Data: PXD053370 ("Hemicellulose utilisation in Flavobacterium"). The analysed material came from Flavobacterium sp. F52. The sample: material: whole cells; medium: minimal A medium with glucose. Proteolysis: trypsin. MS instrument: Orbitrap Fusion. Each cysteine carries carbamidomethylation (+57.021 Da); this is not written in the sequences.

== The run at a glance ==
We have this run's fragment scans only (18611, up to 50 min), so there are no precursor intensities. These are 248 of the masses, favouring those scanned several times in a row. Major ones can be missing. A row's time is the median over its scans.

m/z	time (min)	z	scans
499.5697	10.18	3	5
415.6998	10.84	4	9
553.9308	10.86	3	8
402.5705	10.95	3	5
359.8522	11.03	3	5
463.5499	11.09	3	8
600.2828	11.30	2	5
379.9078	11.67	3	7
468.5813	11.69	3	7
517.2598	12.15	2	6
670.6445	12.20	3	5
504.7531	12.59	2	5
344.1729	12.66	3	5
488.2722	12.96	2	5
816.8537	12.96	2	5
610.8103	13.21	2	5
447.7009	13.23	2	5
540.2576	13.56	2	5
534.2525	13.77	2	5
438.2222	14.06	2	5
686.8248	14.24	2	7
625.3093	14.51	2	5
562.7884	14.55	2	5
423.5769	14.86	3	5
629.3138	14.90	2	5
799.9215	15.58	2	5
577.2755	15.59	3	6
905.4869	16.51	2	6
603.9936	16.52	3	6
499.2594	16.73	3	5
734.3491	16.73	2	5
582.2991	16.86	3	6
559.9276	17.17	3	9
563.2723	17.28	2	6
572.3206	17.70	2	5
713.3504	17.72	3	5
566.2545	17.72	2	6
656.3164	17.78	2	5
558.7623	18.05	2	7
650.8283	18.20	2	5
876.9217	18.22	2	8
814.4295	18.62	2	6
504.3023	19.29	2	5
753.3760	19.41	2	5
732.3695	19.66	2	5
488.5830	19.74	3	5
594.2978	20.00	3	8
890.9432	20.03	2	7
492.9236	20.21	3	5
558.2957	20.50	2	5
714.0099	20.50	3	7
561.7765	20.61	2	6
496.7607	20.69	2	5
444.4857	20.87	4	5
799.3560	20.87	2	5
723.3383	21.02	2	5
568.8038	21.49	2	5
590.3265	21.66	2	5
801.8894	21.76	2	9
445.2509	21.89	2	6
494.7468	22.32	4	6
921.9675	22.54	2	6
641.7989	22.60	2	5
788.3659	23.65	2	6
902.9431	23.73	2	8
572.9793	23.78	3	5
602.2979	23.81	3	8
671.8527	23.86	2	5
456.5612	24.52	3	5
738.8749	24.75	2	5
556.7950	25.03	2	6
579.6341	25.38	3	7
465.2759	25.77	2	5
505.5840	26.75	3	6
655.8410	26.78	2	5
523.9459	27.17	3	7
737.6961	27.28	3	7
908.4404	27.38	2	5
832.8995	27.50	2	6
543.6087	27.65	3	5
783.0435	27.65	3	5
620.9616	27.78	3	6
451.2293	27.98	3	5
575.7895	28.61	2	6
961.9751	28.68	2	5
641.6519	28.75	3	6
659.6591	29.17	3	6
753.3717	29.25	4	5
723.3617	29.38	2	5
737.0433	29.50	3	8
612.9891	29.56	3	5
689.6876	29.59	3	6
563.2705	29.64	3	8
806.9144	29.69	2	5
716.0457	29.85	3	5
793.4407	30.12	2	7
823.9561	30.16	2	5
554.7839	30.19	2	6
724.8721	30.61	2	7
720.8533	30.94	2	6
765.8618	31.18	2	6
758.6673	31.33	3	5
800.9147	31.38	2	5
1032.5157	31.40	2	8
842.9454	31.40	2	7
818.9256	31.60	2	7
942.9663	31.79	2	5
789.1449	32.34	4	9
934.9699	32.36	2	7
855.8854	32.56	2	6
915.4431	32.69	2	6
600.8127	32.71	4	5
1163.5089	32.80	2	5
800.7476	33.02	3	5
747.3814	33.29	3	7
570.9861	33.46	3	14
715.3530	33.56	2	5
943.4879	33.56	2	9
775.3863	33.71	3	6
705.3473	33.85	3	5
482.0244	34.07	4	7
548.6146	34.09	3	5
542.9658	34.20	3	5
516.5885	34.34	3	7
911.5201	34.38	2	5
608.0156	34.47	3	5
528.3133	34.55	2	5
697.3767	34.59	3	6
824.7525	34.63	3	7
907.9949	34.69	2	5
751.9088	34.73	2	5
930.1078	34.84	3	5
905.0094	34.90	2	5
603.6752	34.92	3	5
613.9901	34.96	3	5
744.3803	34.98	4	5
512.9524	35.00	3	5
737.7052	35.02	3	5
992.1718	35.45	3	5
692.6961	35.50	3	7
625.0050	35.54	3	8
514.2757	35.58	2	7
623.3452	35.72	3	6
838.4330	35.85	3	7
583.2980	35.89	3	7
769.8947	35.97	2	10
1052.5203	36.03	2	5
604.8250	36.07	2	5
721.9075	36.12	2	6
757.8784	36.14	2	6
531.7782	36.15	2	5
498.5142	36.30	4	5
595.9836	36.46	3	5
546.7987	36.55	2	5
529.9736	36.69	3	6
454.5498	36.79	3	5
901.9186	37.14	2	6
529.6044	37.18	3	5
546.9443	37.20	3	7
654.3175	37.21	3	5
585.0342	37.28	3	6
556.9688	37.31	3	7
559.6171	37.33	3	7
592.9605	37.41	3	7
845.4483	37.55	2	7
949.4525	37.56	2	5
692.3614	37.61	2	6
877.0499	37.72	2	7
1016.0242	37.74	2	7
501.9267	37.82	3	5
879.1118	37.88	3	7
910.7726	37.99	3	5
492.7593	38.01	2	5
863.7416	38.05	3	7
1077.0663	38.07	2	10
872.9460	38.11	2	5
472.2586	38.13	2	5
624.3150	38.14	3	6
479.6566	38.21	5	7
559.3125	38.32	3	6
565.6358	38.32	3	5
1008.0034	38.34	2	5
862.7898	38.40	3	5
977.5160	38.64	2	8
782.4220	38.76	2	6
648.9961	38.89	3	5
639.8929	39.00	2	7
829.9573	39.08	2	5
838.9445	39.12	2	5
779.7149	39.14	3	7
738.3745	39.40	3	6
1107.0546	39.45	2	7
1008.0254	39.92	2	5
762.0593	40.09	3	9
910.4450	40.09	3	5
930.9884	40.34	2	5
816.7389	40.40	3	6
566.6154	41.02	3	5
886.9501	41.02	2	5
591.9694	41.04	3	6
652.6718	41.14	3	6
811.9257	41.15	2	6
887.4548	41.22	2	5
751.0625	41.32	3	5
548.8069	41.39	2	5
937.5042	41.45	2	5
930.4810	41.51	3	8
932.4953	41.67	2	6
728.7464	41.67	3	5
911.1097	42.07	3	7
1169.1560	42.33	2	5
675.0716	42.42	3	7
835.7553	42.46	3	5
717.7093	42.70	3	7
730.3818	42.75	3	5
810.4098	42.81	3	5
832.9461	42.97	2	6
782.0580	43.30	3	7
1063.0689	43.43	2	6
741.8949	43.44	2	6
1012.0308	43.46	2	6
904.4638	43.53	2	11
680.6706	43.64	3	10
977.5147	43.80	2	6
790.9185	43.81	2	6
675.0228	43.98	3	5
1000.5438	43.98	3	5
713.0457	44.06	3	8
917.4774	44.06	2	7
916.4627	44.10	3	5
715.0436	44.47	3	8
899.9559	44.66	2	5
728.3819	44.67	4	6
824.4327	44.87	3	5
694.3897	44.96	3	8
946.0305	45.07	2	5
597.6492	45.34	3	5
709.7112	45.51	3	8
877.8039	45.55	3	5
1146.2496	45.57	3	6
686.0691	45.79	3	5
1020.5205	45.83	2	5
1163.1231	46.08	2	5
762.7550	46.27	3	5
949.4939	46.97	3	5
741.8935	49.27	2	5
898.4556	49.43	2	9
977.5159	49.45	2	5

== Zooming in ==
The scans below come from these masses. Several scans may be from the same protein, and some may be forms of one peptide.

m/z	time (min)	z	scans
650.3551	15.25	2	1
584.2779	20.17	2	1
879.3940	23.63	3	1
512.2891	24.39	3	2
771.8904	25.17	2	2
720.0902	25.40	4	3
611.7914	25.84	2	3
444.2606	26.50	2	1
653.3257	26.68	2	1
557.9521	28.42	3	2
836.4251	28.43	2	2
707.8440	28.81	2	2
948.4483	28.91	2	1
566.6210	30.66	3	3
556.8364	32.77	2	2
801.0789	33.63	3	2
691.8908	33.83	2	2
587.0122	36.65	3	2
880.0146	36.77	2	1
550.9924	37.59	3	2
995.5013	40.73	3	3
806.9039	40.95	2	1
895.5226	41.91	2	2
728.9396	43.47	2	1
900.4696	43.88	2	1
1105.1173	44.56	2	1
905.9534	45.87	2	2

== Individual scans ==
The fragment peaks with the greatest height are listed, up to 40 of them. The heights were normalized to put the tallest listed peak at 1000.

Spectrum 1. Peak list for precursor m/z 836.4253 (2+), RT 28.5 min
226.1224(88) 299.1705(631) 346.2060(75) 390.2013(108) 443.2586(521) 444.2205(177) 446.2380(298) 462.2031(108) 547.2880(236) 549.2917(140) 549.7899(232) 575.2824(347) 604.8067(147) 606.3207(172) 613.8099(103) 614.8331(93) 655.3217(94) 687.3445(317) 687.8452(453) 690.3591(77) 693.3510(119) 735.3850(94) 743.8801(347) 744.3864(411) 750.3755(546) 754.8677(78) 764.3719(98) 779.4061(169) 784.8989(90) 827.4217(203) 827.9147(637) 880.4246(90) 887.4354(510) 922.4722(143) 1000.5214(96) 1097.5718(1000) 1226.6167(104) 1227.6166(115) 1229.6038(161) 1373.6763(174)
Assignments: 299.1705 -> b_3, 346.2060 -> y_3, 390.2013 -> LFE internal, 443.2586 -> y_4, 444.2205 -> y_8^2+, 446.2380 -> b_4, 547.2880 -> a_5, 549.2917 -> y_10^2+, 575.2824 -> b_5, 604.8067 -> y_11-H2O^2+, 606.3207 -> y_5, 613.8099 -> y_11^2+, 655.3217 -> b_12-NH3^2+, 687.3445 -> y_12^2+, 687.8452 -> y_12^2+ M+1, 693.3510 -> y_6, 735.3850 -> y_13-NH3^2+, 743.8801 -> y_13^2+, 744.3864 -> y_13^2+ M+1, 750.3755 -> y_7, 754.8677 -> b_14-NH3^2+, 779.4061 -> y_14^2+, 827.4217 -> prec-H2O^2+, 827.9147 -> prec-NH3^2+, 887.4354 -> y_8, 922.4722 -> b_8, 1000.5214 -> y_9, 1097.5718 -> y_10, 1226.6167 -> y_11, 1227.6166 -> y_11 M+1, 1229.6038 -> b_11, 1373.6763 -> y_12
Leading candidate: NALFEPIHGSYPQAK (almost certain)
Protein: 3-isopropylmalate dehydrogenase (leuB, A0ABY0LNG3, Flavobacterium anhuiense)

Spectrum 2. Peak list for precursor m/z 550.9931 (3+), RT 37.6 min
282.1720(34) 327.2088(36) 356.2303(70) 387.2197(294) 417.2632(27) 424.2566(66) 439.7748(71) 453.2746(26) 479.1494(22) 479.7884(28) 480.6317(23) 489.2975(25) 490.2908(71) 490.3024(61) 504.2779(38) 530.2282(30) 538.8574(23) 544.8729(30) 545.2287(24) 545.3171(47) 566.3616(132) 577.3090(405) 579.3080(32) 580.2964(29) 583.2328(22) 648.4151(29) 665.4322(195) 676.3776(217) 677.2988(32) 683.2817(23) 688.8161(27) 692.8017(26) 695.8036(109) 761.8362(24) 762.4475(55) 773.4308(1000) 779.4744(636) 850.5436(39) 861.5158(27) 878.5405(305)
Assignments: 356.2303 -> b_3, 387.2197 -> y_7^2+, 424.2566 -> PLVN internal, 439.7748 -> b_8^2+, 453.2746 -> b_4, 479.7884 -> b_9-NH3^2+, 545.3171 -> prec-NH3^3+, 566.3616 -> b_5, 577.3090 -> y_5, 665.4322 -> b_6, 676.3776 -> y_6, 762.4475 -> b_7-NH3, 773.4308 -> y_7, 779.4744 -> b_7, 850.5436 -> a_8, 861.5158 -> b_8-NH3, 878.5405 -> b_8
Leading candidate: KVQPLVNVPVSLAMR (almost certain)
Protein: Ferrochelatase (hemH, A0A444VWP2, Flavobacterium anhuiense)

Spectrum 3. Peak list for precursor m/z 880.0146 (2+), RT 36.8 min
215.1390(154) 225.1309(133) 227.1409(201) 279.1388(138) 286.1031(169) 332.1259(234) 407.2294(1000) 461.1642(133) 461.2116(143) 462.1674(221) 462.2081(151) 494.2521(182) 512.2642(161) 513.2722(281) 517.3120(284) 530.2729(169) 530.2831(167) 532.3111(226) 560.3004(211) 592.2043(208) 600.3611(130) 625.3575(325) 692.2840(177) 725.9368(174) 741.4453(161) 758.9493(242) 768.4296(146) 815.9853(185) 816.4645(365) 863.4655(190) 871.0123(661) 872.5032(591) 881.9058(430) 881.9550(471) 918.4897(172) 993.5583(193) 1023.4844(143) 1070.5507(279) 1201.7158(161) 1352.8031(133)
Assignments: 215.1390 -> a_2, 407.2294 -> y_3, 517.3120 -> y_4-H2O, 532.3111 -> a_5, 560.3004 -> b_5, 600.3611 -> y_10^2+, 758.9493 -> y_13^2+, 871.0123 -> prec-H2O^2+, 1352.8031 -> b_12
Leading candidate: ELGLFANIRPIKPYK (about even)
Protein: 3-isopropylmalate dehydrogenase (leuB, A0ABY0LNG3, Flavobacterium anhuiense), if the peptide is right

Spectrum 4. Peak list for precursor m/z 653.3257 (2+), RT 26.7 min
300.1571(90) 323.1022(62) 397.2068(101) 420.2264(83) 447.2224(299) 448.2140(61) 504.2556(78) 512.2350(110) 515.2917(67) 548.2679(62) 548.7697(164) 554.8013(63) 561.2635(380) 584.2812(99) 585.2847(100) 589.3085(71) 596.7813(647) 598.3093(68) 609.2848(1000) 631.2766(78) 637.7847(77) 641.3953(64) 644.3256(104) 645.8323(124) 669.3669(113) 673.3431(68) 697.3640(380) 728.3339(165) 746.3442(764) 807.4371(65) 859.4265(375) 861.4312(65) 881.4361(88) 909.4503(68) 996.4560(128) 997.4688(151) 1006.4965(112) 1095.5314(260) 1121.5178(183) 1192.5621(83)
Assignments: 300.1571 -> b_3, 397.2068 -> y_3, 447.2224 -> b_4, 512.2350 -> y_4, 561.2635 -> y_9^2+, 596.7813 -> y_10^2+, 609.2848 -> y_5, 644.3256 -> prec-H2O^2+, 669.3669 -> a_6, 697.3640 -> b_6, 728.3339 -> y_6-H2O, 746.3442 -> y_6, 859.4265 -> y_7, 909.4503 -> b_8, 1006.4965 -> y_8, 1121.5178 -> y_9, 1192.5621 -> y_10
Leading candidate: IADFIHPDYSK (almost certain)
Protein: Diacylglycerol kinase (ATP) (dgkA, A0AAC9CZ37, Flavobacterium anhuiense)

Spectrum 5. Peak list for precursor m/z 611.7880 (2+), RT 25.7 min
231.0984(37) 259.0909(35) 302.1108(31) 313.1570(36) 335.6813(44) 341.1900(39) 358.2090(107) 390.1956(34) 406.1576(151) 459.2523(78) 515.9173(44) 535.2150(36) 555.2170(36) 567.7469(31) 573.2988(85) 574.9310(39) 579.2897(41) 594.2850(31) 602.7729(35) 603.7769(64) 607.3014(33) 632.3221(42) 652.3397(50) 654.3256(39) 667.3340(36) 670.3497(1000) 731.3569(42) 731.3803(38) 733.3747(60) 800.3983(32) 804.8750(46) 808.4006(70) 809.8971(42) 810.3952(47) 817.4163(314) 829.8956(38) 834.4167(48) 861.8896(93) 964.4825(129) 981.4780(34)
Assignments: 231.0984 -> a_2, 259.0909 -> b_2, 335.6813 -> y_6^2+, 358.2090 -> y_3, 406.1576 -> b_3, 459.2523 -> y_4, 535.2150 -> b_4-H2O, 573.2988 -> y_5, 652.3397 -> y_6-H2O, 670.3497 -> y_6, 800.3983 -> y_7-NH3, 817.4163 -> y_7, 964.4825 -> y_8
Leading candidate: EEFFPNTPNK (almost certain)
Protein: NADH-quinone oxidoreductase subunit H (nqo8, A0AAC9CYH9, Flavobacterium anhuiense)

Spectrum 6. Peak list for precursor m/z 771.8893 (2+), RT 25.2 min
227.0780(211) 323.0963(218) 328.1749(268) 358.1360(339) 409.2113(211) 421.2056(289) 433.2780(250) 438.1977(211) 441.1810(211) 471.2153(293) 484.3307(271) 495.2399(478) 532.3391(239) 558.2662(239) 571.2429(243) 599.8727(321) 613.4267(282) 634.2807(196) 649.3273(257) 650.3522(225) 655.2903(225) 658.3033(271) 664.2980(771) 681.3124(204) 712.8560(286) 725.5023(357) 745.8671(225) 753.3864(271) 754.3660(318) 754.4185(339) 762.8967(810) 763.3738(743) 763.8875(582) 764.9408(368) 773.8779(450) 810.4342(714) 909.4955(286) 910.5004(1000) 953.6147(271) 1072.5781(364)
Assignments: 358.1360 -> b_3, 433.2780 -> y_4, 471.2153 -> b_4, 532.3391 -> y_5, 634.2807 -> b_5, 650.3522 -> y_11^2+, 762.8967 -> prec-H2O^2+, 763.3738 -> prec-NH3^2+, 810.4342 -> y_7, 909.4955 -> y_8, 1072.5781 -> y_9
Leading candidate: ENNLYVYDVASKK (almost certain)
Protein: Peptidase S9B dipeptidylpeptidase IV subunit (NU08_1023, A0A444W2Z9, Flavobacterium anhuiense)

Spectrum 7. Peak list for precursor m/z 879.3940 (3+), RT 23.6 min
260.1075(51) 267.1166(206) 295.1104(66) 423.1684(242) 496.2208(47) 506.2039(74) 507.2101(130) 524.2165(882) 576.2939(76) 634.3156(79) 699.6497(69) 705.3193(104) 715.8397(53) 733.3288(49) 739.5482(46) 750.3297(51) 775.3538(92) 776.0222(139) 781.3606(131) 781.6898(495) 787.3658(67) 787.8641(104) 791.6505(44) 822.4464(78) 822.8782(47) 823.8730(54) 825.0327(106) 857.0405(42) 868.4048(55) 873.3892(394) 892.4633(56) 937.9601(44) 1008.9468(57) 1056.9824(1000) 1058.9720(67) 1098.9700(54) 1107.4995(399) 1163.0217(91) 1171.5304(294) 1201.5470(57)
Assignments: 260.1075 -> MQ internal, 267.1166 -> a_2, 295.1104 -> b_2, 423.1684 -> b_3, 496.2208 -> a_4, 506.2039 -> b_4-H2O, 524.2165 -> b_4, 576.2939 -> y_10^2+, 781.3606 -> y_21^3+, 787.3658 -> y_14^2+, 787.8641 -> y_14^2+ M+1, 822.4464 -> y_7, 822.8782 -> y_15^2+, 825.0327 -> y_22^3+, 873.3892 -> prec-H2O^3+, 1056.9824 -> y_19^2+, 1107.4995 -> y_20^2+, 1163.0217 -> y_21-NH3^2+, 1171.5304 -> y_21^2+
Leading candidate: YMQTPQENASGYDQNSPINHVDK (highly likely)
Protein: Peptidase S9B dipeptidylpeptidase IV subunit (NU08_1023, A0A444W2Z9, Flavobacterium anhuiense)

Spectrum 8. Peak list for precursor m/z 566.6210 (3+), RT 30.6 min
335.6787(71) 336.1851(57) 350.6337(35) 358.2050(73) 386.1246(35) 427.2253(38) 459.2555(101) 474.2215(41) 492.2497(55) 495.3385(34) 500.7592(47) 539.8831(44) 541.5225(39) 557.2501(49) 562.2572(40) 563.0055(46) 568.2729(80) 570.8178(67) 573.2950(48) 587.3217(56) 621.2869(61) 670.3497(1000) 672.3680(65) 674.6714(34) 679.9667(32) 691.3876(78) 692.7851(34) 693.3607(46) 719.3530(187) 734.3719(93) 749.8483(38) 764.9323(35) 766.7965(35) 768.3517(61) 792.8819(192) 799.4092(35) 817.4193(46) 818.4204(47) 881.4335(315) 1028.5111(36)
Compared with scan 5, this peptide measures about 475.28 Da heavier. Recurring here: scan 5's y_3, y_4, y_5, y_6, y_6^2+ and y_7. Moved by the same mass: scan 5's b_2 to 734.3719 (b_6 here), b_3 to 881.4335 (b_7 here).
Assignments: 335.6787 -> y_6^2+, 358.2050 -> y_3, 459.2555 -> y_4, 474.2215 -> SKEE internal, 573.2950 -> y_5, 587.3217 -> b_5-H2O, 670.3497 -> y_6, 719.3530 -> b_12^2+, 734.3719 -> b_6, 792.8819 -> y_13^2+, 799.4092 -> y_7-H2O, 817.4193 -> y_7, 818.4204 -> y_7 M+1, 881.4335 -> b_7, 1028.5111 -> b_8
Leading candidate: LFSKEEFFPNTPNK (almost certain)
Protein: NADH-quinone oxidoreductase subunit H (nqo8, A0AAC9CYH9, Flavobacterium anhuiense)

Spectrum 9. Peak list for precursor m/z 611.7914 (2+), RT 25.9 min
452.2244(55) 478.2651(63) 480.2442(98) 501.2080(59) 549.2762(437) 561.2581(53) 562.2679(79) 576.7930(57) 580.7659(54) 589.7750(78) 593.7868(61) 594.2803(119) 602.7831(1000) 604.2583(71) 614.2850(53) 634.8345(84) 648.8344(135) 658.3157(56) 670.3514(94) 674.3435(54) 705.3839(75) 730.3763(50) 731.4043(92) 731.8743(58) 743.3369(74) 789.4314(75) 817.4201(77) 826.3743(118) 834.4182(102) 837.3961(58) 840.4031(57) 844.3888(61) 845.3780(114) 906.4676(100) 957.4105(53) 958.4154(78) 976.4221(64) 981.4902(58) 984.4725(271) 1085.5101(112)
Assignments: 602.7831 -> prec-H2O^2+, 670.3514 -> y_6, 817.4201 -> y_7
Leading candidate: EEFFPNTPNK (about even)
Protein: NADH-quinone oxidoreductase subunit H (nqo8, A0AAC9CYH9, Flavobacterium anhuiense), if the peptide is right

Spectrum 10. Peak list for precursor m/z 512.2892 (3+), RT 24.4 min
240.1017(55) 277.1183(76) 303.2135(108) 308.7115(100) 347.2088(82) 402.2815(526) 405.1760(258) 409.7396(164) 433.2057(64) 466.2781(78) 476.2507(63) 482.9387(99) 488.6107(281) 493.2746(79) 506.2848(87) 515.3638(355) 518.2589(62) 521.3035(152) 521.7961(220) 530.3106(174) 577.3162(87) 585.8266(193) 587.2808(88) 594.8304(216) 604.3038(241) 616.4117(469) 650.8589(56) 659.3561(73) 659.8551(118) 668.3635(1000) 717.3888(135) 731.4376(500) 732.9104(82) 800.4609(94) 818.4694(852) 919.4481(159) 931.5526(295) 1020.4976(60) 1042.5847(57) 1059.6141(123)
Assignments: 277.1183 -> FE internal, 303.2135 -> y_2, 308.7115 -> y_5^2+, 347.2088 -> b_3, 402.2815 -> y_3, 405.1760 -> FEQ internal, 409.7396 -> y_7^2+, 466.2781 -> y_8^2+, 476.2507 -> b_4, 488.6107 -> y_12^3+, 506.2848 -> prec-H2O^3+, 515.3638 -> y_4, 518.2589 -> FEQL internal, 521.3035 -> y_9-H2O^2+, 521.7961 -> y_9-NH3^2+, 530.3106 -> y_9^2+, 585.8266 -> y_10-H2O^2+, 587.2808 -> b_5-NH3, 594.8304 -> y_10^2+, 604.3038 -> b_5, 616.4117 -> y_5, 659.3561 -> y_11-H2O^2+, 659.8551 -> y_11-NH3^2+, 668.3635 -> y_11^2+, 717.3888 -> b_6, 731.4376 -> y_6, 800.4609 -> y_7-H2O, 818.4694 -> y_7, 919.4481 -> b_8, 931.5526 -> y_8, 1020.4976 -> b_9, 1042.5847 -> y_9-NH3, 1059.6141 -> y_9
Leading candidate: AKFEQLSDTLVKR (almost certain)

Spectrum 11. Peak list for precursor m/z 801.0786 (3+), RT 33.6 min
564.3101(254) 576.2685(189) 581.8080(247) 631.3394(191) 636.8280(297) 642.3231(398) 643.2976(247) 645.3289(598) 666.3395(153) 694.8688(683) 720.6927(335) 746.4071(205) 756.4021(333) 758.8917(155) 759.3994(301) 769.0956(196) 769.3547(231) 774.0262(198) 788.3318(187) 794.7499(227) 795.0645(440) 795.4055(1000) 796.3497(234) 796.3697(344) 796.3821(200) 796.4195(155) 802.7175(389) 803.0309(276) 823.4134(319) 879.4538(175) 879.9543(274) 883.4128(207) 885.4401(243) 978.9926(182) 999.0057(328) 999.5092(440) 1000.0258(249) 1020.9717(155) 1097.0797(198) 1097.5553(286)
Assignments: no ion series assigned
Leading candidate: no reliable match

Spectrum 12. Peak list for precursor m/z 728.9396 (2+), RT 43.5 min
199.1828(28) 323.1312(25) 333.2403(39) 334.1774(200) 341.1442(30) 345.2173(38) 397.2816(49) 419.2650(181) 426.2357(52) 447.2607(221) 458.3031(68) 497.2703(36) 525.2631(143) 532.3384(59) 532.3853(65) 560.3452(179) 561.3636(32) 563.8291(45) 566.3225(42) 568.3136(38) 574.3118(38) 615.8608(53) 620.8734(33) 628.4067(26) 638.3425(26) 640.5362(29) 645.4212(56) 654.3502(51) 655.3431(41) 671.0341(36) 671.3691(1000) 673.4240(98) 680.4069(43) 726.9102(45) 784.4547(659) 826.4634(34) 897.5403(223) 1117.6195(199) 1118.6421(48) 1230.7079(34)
Assignments: 199.1828 -> a_2, 334.1774 -> LGY internal, 341.1442 -> PEN internal, 397.2816 -> b_4, 447.2607 -> LLGY internal, 525.2631 -> PENLA internal, 560.3452 -> b_5, 574.3118 -> y_5, 615.8608 -> y_11^2+, 654.3502 -> y_6-NH3, 671.3691 -> y_6, 673.4240 -> b_6, 784.4547 -> y_7, 897.5403 -> y_8, 1117.6195 -> y_10, 1230.7079 -> y_11
Leading candidate: ILLGYLLPENLAK (almost certain)
Protein: Multi anti extrusion protein MatE (NU08_0659, A0A444W281, Flavobacterium anhuiense)

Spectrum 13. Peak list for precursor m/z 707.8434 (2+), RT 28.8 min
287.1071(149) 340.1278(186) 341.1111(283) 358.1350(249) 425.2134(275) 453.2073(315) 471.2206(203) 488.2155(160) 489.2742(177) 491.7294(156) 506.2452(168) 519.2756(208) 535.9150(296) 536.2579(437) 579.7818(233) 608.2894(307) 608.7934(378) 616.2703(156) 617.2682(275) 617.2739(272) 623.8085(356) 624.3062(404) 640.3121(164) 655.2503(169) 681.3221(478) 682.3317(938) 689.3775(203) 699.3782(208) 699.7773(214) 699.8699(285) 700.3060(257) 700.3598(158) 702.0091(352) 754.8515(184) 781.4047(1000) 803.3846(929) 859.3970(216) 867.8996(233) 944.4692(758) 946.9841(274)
Compared with scan 6, this peptide measures about 128.09 Da lighter. The peaks in common include that scan's b_3 and b_4. Shifted by that mass: scan 6's y_7 to 682.3317 (y_6 here), y_8 to 781.4047 (y_7 here), y_9 to 944.4692 (y_8 here).
Assignments: 340.1278 -> b_3-H2O, 341.1111 -> b_3-NH3, 358.1350 -> b_3, 453.2073 -> b_4-H2O, 471.2206 -> b_4, 519.2756 -> y_5, 616.2703 -> b_5-H2O, 682.3317 -> y_6, 781.4047 -> y_7, 944.4692 -> y_8
Leading candidate: ENNLYVYDVASK (highly likely)
Protein: Peptidase S9B dipeptidylpeptidase IV subunit (NU08_1023, A0A444W2Z9, Flavobacterium anhuiense)

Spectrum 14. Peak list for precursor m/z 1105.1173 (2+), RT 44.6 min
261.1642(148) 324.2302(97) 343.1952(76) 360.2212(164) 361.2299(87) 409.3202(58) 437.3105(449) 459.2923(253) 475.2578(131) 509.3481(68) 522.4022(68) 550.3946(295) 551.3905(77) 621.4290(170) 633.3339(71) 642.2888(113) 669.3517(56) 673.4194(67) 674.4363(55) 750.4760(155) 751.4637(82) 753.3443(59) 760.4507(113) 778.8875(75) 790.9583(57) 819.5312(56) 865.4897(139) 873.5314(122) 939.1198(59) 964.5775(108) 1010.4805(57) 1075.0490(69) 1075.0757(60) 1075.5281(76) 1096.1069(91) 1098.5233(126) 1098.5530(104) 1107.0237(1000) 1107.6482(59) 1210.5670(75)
Assignments: no ion series assigned
Leading candidate: not identified

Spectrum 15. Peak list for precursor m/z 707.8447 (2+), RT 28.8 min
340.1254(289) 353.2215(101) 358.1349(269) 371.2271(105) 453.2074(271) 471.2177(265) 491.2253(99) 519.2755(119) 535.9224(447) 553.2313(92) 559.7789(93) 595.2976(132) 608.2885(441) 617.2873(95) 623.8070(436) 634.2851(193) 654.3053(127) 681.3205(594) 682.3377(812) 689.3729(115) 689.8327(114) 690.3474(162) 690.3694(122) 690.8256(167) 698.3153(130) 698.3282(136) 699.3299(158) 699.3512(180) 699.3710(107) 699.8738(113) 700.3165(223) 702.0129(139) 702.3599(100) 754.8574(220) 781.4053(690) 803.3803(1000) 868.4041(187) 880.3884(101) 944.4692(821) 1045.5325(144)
Same precursor as scan 13 and at about the same time. Shared peaks include that scan's b_3, b_4, y_5, y_6, y_7 and y_8.
Assignments: 340.1254 -> b_3-H2O, 358.1349 -> b_3, 453.2074 -> b_4-H2O, 471.2177 -> b_4, 519.2755 -> y_5, 634.2851 -> b_5, 682.3377 -> y_6, 699.3299 -> prec-NH3^2+, 781.4053 -> y_7, 944.4692 -> y_8
Leading candidate: ENNLYVYDVASK (highly likely)
Protein: Peptidase S9B dipeptidylpeptidase IV subunit (NU08_1023, A0A444W2Z9, Flavobacterium anhuiense)

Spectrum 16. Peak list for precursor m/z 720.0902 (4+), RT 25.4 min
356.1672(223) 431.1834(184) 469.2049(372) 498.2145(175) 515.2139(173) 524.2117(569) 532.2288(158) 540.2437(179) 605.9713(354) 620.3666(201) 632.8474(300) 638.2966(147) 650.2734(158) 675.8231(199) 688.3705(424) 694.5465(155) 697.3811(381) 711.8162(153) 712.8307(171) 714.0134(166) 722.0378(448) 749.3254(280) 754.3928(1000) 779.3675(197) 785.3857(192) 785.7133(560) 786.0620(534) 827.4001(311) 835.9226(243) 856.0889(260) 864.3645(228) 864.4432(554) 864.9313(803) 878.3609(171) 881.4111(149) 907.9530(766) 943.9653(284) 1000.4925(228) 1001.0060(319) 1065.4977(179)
Assignments: 469.2049 -> PQEN internal, 524.2117 -> b_4, 632.8474 -> y_11^2+, 688.3705 -> y_12-NH3^2+, 749.3254 -> b_6, 754.3928 -> y_13^2+, 785.3857 -> y_21^3+, 827.4001 -> y_14-NH3^2+, 835.9226 -> y_14^2+, 864.4432 -> y_15^2+, 878.3609 -> b_7, 907.9530 -> y_16^2+, 1000.4925 -> y_18^2+
Leading candidate: YMQTPQENASGYDQNSPINHVDKLK (highly likely)
Protein: Peptidase S9B dipeptidylpeptidase IV subunit (NU08_1023, A0A444W2Z9, Flavobacterium anhuiense)

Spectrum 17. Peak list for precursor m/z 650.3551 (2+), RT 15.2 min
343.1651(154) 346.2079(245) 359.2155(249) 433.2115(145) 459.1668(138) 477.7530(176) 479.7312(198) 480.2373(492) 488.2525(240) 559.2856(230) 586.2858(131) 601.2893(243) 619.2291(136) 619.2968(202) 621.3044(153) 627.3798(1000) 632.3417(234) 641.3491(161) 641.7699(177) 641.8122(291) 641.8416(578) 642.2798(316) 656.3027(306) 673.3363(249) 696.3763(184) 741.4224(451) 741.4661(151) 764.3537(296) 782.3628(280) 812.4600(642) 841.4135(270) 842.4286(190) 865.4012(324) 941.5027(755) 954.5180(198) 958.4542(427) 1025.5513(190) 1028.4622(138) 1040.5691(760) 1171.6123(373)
Assignments: 346.2079 -> y_3, 477.7530 -> b_9^2+, 488.2525 -> b_4, 559.2856 -> b_5, 627.3798 -> y_6, 641.3491 -> prec-H2O^2+, 641.8416 -> prec-NH3^2+, 656.3027 -> b_6-NH3, 673.3363 -> b_6, 741.4224 -> y_7, 812.4600 -> y_8, 841.4135 -> b_8, 941.5027 -> y_9, 1025.5513 -> b_10, 1040.5691 -> y_10, 1171.6123 -> y_11
Leading candidate: KMVEANPALAQK (almost certain)

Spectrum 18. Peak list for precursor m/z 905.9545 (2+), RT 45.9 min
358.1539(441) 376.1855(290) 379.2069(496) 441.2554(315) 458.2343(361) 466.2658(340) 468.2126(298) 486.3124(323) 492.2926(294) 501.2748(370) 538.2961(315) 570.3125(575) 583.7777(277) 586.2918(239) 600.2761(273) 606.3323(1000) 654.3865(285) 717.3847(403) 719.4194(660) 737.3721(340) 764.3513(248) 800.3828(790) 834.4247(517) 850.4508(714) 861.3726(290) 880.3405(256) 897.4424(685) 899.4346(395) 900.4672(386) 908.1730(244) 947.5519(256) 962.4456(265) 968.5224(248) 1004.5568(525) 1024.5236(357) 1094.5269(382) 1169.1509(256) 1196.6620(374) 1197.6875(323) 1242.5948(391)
Assignments: 379.2069 -> y_3, 492.2926 -> y_4, 570.3125 -> b_5, 606.3323 -> y_5, 717.3847 -> b_6, 719.4194 -> y_6, 850.4508 -> y_7, 897.4424 -> prec-NH3^2+, 1094.5269 -> y_9
Leading candidate: LVIDEFDEMLNLGFR (almost certain)
Protein: DEAD/DEAH box helicase (NU08_3610, A0A444VUD5, Flavobacterium anhuiense)

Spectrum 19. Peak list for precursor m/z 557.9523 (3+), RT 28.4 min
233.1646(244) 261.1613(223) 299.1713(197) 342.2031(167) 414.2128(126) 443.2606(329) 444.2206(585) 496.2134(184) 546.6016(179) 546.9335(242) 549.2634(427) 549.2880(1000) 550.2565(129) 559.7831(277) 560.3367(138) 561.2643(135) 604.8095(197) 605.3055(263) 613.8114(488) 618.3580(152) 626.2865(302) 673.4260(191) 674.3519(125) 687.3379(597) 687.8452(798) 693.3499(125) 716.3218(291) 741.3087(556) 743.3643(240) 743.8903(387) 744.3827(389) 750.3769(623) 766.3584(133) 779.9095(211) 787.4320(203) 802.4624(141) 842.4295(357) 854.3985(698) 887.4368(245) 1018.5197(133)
The same neutral mass as scan 1, at another charge and at about the same time. Shared peaks include scan 1's y_6, y_7, y_8, y_8^2+, y_10^2+, y_11^2+, y_12^2+ and y_13^2+.
Assignments: 233.1646 -> LF-CO internal, 261.1613 -> LF internal, 299.1713 -> b_3, 443.2606 -> y_4, 444.2206 -> y_8^2+, 549.2880 -> y_10^2+, 604.8095 -> y_11-H2O^2+, 605.3055 -> y_11-H2O^2+ M+1, 613.8114 -> y_11^2+, 687.3379 -> y_12^2+, 687.8452 -> y_12^2+ M+1, 693.3499 -> y_6, 743.8903 -> y_13^2+, 750.3769 -> y_7, 887.4368 -> y_8
Leading candidate: NALFEPIHGSYPQAK (almost certain)
Protein: 3-isopropylmalate dehydrogenase (leuB, A0ABY0LNG3, Flavobacterium anhuiense)

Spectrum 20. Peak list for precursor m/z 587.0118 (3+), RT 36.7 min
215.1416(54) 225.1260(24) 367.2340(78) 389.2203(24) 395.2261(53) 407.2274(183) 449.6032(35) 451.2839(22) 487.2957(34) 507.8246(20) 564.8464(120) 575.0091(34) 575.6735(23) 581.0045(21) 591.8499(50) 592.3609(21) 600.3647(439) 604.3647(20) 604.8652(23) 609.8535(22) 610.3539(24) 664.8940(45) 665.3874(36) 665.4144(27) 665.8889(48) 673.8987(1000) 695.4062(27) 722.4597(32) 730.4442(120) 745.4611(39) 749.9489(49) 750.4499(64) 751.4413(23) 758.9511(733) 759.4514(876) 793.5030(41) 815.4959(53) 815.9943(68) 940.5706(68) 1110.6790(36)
Assignments: 225.1260 -> b_2-H2O, 389.2203 -> y_3-H2O, 395.2261 -> b_4-H2O, 407.2274 -> y_3, 451.2839 -> y_7^2+, 487.2957 -> y_12^3+, 507.8246 -> y_8^2+, 564.8464 -> y_9^2+, 581.0045 -> prec-H2O^3+, 591.8499 -> y_10-NH3^2+, 600.3647 -> y_10^2+, 665.3874 -> y_11-NH3^2+, 665.8889 -> y_11-NH3^2+ M+1, 673.8987 -> y_11^2+, 730.4442 -> y_12^2+, 745.4611 -> y_6, 758.9511 -> y_13^2+, 759.4514 -> y_13^2+ M+1, 815.4959 -> y_14^2+, 815.9943 -> y_14^2+ M+1
Leading candidate: ELGLFANIRPIKPYK (almost certain)
Protein: 3-isopropylmalate dehydrogenase (leuB, A0ABY0LNG3, Flavobacterium anhuiense)

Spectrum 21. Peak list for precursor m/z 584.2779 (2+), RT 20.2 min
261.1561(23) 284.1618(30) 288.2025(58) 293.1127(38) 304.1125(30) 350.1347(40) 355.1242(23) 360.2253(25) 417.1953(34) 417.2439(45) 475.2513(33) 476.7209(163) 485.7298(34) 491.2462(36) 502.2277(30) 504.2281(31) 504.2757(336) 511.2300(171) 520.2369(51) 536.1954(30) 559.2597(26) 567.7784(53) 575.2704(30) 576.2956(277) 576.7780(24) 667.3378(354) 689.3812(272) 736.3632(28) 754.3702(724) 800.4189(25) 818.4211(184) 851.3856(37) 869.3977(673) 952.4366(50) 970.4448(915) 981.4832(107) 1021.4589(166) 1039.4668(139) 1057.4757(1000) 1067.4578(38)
Assignments: 261.1561 -> y_2, 350.1347 -> b_3, 360.2253 -> y_3, 475.2513 -> y_4, 491.2462 -> y_8^2+, 575.2704 -> prec-H2O^2+, 576.2956 -> y_5, 689.3812 -> y_6, 800.4189 -> y_7-H2O, 818.4211 -> y_7, 981.4832 -> y_8, 1021.4589 -> b_9
Leading candidate: GEYEITDVNK (almost certain)
Protein: Glucose-1-phosphate thymidylyltransferase (rmlA1, A0AAC9D298, Flavobacterium anhuiense)

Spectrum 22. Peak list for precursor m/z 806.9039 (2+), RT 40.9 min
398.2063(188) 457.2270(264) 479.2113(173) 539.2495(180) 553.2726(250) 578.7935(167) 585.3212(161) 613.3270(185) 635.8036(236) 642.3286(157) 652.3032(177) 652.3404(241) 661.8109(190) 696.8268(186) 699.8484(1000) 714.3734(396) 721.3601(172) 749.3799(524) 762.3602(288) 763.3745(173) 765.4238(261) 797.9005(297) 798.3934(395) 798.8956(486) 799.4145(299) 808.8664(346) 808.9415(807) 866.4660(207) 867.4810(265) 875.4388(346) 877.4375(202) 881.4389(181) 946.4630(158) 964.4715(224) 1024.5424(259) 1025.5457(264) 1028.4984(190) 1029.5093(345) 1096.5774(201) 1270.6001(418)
Assignments: 635.8036 -> y_10^2+, 699.8484 -> y_11^2+, 749.3799 -> y_12^2+, 797.9005 -> prec-H2O^2+, 798.3934 -> prec-NH3^2+, 798.8956 -> prec-NH3^2+ M+1, 1270.6001 -> y_10
Leading candidate: DVKPYLDEFLMDK (less likely)
Protein: Ferrochelatase (hemH, A0A444VWP2, Flavobacterium anhuiense), if the peptide is right

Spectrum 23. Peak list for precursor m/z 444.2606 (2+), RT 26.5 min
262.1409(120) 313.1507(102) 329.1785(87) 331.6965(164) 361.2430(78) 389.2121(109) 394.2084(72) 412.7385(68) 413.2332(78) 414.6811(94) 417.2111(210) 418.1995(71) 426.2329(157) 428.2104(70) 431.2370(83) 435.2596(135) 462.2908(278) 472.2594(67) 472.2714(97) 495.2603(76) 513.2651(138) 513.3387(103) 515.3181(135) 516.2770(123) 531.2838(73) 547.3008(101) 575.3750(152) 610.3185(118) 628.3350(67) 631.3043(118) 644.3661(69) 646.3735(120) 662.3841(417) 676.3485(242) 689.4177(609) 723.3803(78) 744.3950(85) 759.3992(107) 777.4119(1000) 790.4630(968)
Assignments: 313.1507 -> b_3, 329.1785 -> TNI internal, 361.2430 -> y_3, 426.2329 -> b_4, 435.2596 -> prec-H2O^2+, 462.2908 -> y_4, 575.3750 -> y_5, 610.3185 -> b_6-H2O, 628.3350 -> b_6, 689.4177 -> y_6, 790.4630 -> y_7
Leading candidate: PTNITTIK (almost certain)
Protein: Lactate utilization protein B/C (BB050_00046, A0A1G5DPI0, Flavobacterium anhuiense)

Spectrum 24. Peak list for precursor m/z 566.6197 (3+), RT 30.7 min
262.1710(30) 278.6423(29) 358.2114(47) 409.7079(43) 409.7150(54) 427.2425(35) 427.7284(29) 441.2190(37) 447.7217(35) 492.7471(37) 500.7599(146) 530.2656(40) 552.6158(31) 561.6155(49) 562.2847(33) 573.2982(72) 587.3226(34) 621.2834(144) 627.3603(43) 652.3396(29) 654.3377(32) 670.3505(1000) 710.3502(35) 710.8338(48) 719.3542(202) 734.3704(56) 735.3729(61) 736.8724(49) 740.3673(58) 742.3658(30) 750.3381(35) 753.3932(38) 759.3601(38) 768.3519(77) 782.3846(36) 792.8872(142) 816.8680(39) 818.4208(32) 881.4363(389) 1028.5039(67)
Same precursor as scan 8 and at about the same time. Recurring here: that scan's b_6, b_7, b_8, b_12^2+, y_3, y_5, y_6 and y_13^2+.
Assignments: 278.6423 -> y_5-NH3^2+, 358.2114 -> y_3, 441.2190 -> b_7^2+, 573.2982 -> y_5, 587.3226 -> b_5-H2O, 652.3396 -> y_6-H2O, 670.3505 -> y_6, 710.3502 -> b_12-H2O^2+, 719.3542 -> b_12^2+, 734.3704 -> b_6, 792.8872 -> y_13^2+, 881.4363 -> b_7, 1028.5039 -> b_8
Leading candidate: LFSKEEFFPNTPNK (almost certain)
Protein: NADH-quinone oxidoreductase subunit H (nqo8, A0AAC9CYH9, Flavobacterium anhuiense)

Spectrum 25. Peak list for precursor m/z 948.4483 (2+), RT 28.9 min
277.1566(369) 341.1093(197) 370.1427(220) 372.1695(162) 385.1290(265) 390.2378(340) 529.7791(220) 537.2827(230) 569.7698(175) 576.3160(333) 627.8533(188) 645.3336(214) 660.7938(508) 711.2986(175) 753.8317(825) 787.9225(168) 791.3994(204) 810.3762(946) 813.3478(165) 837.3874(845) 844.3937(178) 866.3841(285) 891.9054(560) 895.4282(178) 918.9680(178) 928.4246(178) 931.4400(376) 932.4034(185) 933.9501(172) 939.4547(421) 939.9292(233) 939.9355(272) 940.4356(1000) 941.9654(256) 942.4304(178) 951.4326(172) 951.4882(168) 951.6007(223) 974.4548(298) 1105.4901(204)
Assignments: 277.1566 -> b_2, 390.2378 -> b_3, 537.2827 -> y_5, 576.3160 -> b_4, 645.3336 -> b_5-H2O, 660.7938 -> y_12^2+, 753.8317 -> y_13^2+, 791.3994 -> b_6, 810.3762 -> y_14^2+, 837.3874 -> y_8, 866.3841 -> b_15-H2O^2+, 891.9054 -> y_15^2+, 939.9355 -> prec-NH3^2+, 974.4548 -> y_9, 1105.4901 -> y_10
Leading candidate: IYLWSQMHGNESTTTK (almost certain)

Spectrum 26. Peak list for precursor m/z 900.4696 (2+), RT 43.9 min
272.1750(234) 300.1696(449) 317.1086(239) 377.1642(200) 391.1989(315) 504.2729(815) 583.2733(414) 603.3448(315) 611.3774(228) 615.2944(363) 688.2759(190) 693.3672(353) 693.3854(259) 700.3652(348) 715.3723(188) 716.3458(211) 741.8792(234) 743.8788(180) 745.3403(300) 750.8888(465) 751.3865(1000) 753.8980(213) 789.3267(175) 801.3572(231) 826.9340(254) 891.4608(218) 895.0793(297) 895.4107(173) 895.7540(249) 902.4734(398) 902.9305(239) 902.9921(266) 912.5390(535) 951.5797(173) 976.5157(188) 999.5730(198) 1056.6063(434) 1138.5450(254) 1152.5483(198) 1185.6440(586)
Assignments: 272.1750 -> a_2, 300.1696 -> b_2, 391.1989 -> y_3, 504.2729 -> y_4, 603.3448 -> y_5, 615.2944 -> b_4, 741.8792 -> y_13-H2O^2+, 750.8888 -> y_13^2+, 801.3572 -> b_6, 891.4608 -> prec-H2O^2+, 912.5390 -> y_8, 999.5730 -> y_9, 1056.6063 -> y_10, 1185.6440 -> y_11
Leading candidate: IWWEEGSPLVVLSER (almost certain)
Protein: Ferrochelatase (hemH, A0A444VWP2, Flavobacterium anhuiense)

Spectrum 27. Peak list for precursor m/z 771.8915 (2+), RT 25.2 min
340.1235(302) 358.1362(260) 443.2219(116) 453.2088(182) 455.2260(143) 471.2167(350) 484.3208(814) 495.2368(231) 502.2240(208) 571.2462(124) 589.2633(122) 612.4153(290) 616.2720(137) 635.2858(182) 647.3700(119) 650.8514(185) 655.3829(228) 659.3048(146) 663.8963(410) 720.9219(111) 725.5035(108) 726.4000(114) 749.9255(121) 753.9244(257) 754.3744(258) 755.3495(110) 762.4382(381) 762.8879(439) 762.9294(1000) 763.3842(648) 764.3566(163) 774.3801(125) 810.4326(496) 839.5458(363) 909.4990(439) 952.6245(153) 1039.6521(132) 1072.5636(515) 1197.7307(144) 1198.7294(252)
The same precursor as scan 6 and at about the same time. The peaks in common include that scan's b_3, b_4, y_7, y_8 and y_9.
Assignments: 340.1235 -> b_3-H2O, 358.1362 -> b_3, 443.2219 -> a_4, 453.2088 -> b_4-H2O, 471.2167 -> b_4, 616.2720 -> b_5-H2O, 647.3700 -> y_6, 762.8879 -> prec-H2O^2+, 763.3842 -> prec-NH3^2+, 810.4326 -> y_7, 909.4990 -> y_8, 1072.5636 -> y_9
Leading candidate: ENNLYVYDVASKK (highly likely)
Protein: Peptidase S9B dipeptidylpeptidase IV subunit (NU08_1023, A0A444W2Z9, Flavobacterium anhuiense)
Probably co-isolated: TNQGTSINLKPIVR (2+, m/z 770.94): 484.3208 -> y_4, 502.2240 -> b_5, 612.4153 -> y_5, 725.5035 -> y_6, 839.5458 -> y_7, 952.6245 -> y_8, 1039.6521 -> y_9, 1197.7307 -> y_11

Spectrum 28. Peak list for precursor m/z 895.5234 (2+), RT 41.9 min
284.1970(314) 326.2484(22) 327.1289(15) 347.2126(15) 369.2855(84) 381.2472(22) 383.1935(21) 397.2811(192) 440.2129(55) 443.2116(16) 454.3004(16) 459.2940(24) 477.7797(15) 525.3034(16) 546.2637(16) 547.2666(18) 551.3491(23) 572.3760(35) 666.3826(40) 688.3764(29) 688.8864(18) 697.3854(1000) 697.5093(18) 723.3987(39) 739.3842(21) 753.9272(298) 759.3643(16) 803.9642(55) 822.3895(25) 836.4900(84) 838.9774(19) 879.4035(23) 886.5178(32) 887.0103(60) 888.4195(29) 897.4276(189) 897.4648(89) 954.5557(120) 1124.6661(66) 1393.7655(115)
Assignments: 284.1970 -> b_3, 327.1289 -> PGDG internal, 369.2855 -> a_4, 381.2472 -> AVLP internal, 383.1935 -> LPGD internal, 397.2811 -> b_4, 440.2129 -> PGDGI internal, 454.3004 -> VILQ internal, 459.2940 -> y_4, 477.7797 -> y_9^2+, 551.3491 -> b_6, 572.3760 -> y_5, 666.3826 -> b_7, 688.3764 -> y_14-H2O^2+, 688.8864 -> y_14-NH3^2+, 697.3854 -> y_14^2+, 723.3987 -> b_8, 753.9272 -> y_15^2+, 836.4900 -> b_9, 838.9774 -> y_17^2+, 886.5178 -> prec-H2O^2+, 887.0103 -> prec-NH3^2+, 954.5557 -> y_9, 1124.6661 -> y_11, 1393.7655 -> y_14
Leading candidate: IAVLPGDGIGPEVILQAK (almost certain)
Protein: 3-isopropylmalate dehydrogenase (leuB, A0ABY0LNG3, Flavobacterium anhuiense)

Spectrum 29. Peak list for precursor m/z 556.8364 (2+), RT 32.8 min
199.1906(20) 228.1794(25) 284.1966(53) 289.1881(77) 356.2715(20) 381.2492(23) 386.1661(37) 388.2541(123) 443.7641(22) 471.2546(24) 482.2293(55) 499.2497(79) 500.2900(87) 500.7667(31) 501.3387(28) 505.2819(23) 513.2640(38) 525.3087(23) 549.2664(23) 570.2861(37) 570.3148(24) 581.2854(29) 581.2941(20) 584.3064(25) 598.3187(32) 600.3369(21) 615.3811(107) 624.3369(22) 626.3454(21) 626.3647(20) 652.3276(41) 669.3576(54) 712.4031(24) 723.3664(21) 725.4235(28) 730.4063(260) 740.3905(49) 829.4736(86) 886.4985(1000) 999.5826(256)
Assignments: 284.1966 -> b_3, 289.1881 -> y_3, 386.1661 -> GVDN internal, 388.2541 -> y_4, 500.2900 -> y_10^2+, 501.3387 -> y_5, 615.3811 -> y_6, 712.4031 -> y_7-H2O, 725.4235 -> b_7, 730.4063 -> y_7, 829.4736 -> y_8, 886.4985 -> y_9, 999.5826 -> y_10
Leading candidate: ILGVDNIVAAK (almost certain)
Protein: Uncharacterized protein (NU08_2461, A0A444VY79, Flavobacterium anhuiense)

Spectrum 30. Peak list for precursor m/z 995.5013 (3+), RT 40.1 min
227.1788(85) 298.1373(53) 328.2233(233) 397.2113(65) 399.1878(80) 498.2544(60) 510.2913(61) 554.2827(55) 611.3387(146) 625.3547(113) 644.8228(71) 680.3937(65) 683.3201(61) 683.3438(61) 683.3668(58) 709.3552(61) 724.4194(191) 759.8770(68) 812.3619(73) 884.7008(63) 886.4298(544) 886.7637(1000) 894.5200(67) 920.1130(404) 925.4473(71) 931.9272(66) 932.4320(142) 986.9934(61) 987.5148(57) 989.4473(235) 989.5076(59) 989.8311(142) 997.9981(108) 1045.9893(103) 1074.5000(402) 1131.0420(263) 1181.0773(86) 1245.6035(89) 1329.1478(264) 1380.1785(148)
Assignments: no ion series assigned
Leading candidate: none found
A peptide near this m/z would explain some peaks: LITPAEVIGINGAEHVESLDIEENGAHR (3+, m/z 995.17): 328.2233 -> b_3, 554.2827 -> y_5, 625.3547 -> b_6, 683.3201 -> y_6, 724.4194 -> b_7, 812.3619 -> y_7, 925.4473 -> y_8

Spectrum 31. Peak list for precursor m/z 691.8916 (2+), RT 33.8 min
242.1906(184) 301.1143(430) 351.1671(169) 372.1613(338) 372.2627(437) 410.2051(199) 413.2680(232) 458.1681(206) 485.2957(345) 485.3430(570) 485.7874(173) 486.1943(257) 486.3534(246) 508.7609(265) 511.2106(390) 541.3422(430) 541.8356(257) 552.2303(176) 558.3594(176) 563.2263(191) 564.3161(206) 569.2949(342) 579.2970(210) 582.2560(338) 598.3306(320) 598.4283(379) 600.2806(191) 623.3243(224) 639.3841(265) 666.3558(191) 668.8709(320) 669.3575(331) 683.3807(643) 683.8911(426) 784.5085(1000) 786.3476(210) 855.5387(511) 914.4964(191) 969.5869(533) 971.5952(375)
Assignments: 301.1143 -> b_3, 372.2627 -> y_3, 485.2957 -> y_8^2+, 485.3430 -> y_4, 511.2106 -> b_5-NH3, 541.8356 -> y_9^2+, 582.2560 -> b_6-NH3, 598.4283 -> y_5, 683.3807 -> prec-NH3^2+, 784.5085 -> y_6, 855.5387 -> y_7, 969.5869 -> y_8
Leading candidate: GNELNAWILKPK (almost certain)
Protein: Peptidase S9B dipeptidylpeptidase IV subunit (NU08_1023, A0A444W2Z9, Flavobacterium anhuiense)

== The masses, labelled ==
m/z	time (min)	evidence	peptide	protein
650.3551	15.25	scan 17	KMVEANPALAQK	-
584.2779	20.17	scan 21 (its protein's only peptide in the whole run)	GEYEITDVNK	rmlA1 (rests on one peptide)
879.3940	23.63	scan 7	YMQTPQENASGYDQNSPINHVDK	Peptidase S9B dipeptidylpeptidase IV subunit (A0A444W2Z9)
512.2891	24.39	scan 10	AKFEQLSDTLVKR	-
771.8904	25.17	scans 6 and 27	ENNLYVYDVASKK	Peptidase S9B dipeptidylpeptidase IV subunit (A0A444W2Z9)
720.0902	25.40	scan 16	YMQTPQENASGYDQNSPINHVDKLK	Peptidase S9B dipeptidylpeptidase IV subunit (A0A444W2Z9)
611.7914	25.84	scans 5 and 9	EEFFPNTPNK	nqo8
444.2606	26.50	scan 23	PTNITTIK	Lactate utilization protein B/C (A0A1G5DPI0)
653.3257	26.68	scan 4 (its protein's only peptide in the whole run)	IADFIHPDYSK	dgkA (rests on one peptide)
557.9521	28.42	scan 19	NALFEPIHGSYPQAK	leuB
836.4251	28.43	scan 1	NALFEPIHGSYPQAK	leuB
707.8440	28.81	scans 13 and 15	ENNLYVYDVASK	Peptidase S9B dipeptidylpeptidase IV subunit (A0A444W2Z9)
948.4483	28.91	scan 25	IYLWSQMHGNESTTTK	-
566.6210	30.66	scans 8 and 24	LFSKEEFFPNTPNK	nqo8
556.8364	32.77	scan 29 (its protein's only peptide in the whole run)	ILGVDNIVAAK	Uncharacterized protein (A0A444VY79) (rests on one peptide)
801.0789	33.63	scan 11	unknown	-
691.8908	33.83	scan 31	GNELNAWILKPK	Peptidase S9B dipeptidylpeptidase IV subunit (A0A444W2Z9)
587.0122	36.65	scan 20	ELGLFANIRPIKPYK	leuB
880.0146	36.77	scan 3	ELGLFANIRPIKPYK (uncertain)	leuB, if the peptide is right
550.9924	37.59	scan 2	KVQPLVNVPVSLAMR	hemH
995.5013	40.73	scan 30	unknown	-
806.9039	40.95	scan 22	DVKPYLDEFLMDK (only a guess)	hemH, if the peptide is right
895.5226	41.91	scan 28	IAVLPGDGIGPEVILQAK	leuB
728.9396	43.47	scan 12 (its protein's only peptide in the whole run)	ILLGYLLPENLAK	Multi anti extrusion protein MatE (A0A444W281) (rests on one peptide)
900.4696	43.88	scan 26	IWWEEGSPLVVLSER	hemH
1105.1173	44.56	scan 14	unknown	-
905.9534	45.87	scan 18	LVIDEFDEMLNLGFR	DEAD/DEAH box helicase (A0A444VUD5)

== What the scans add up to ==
- Scans 1, 19, 20 and 28: 3 peptides of 3-isopropylmalate dehydrogenase (leuB, A0ABY0LNG3, Flavobacterium anhuiense). These scans cover residues 5-22, 99-113 and 270-284 of its 372 residues. Scan 3 may belong here too.
- Scans 2 and 26: 2 peptides of Ferrochelatase (hemH, A0A444VWP2, Flavobacterium anhuiense). These scans cover residues 64-78 and 82-96 of its 337 residues. Scan 22 may belong here too.
- Scans 5, 8 and 24: 2 peptides of NADH-quinone oxidoreductase subunit H (nqo8, A0AAC9CYH9, Flavobacterium anhuiense). These scans cover residues 62-75 of its 350 residues. Scan 9 may belong here too.
- Scans 6, 7, 13, 15, 16, 27 and 31: 5 peptides of Peptidase S9B dipeptidylpeptidase IV subunit (NU08_1023, A0A444W2Z9, Flavobacterium anhuiense). These scans cover residues 156-168, 482-493 and 633-657 of its 723 residues.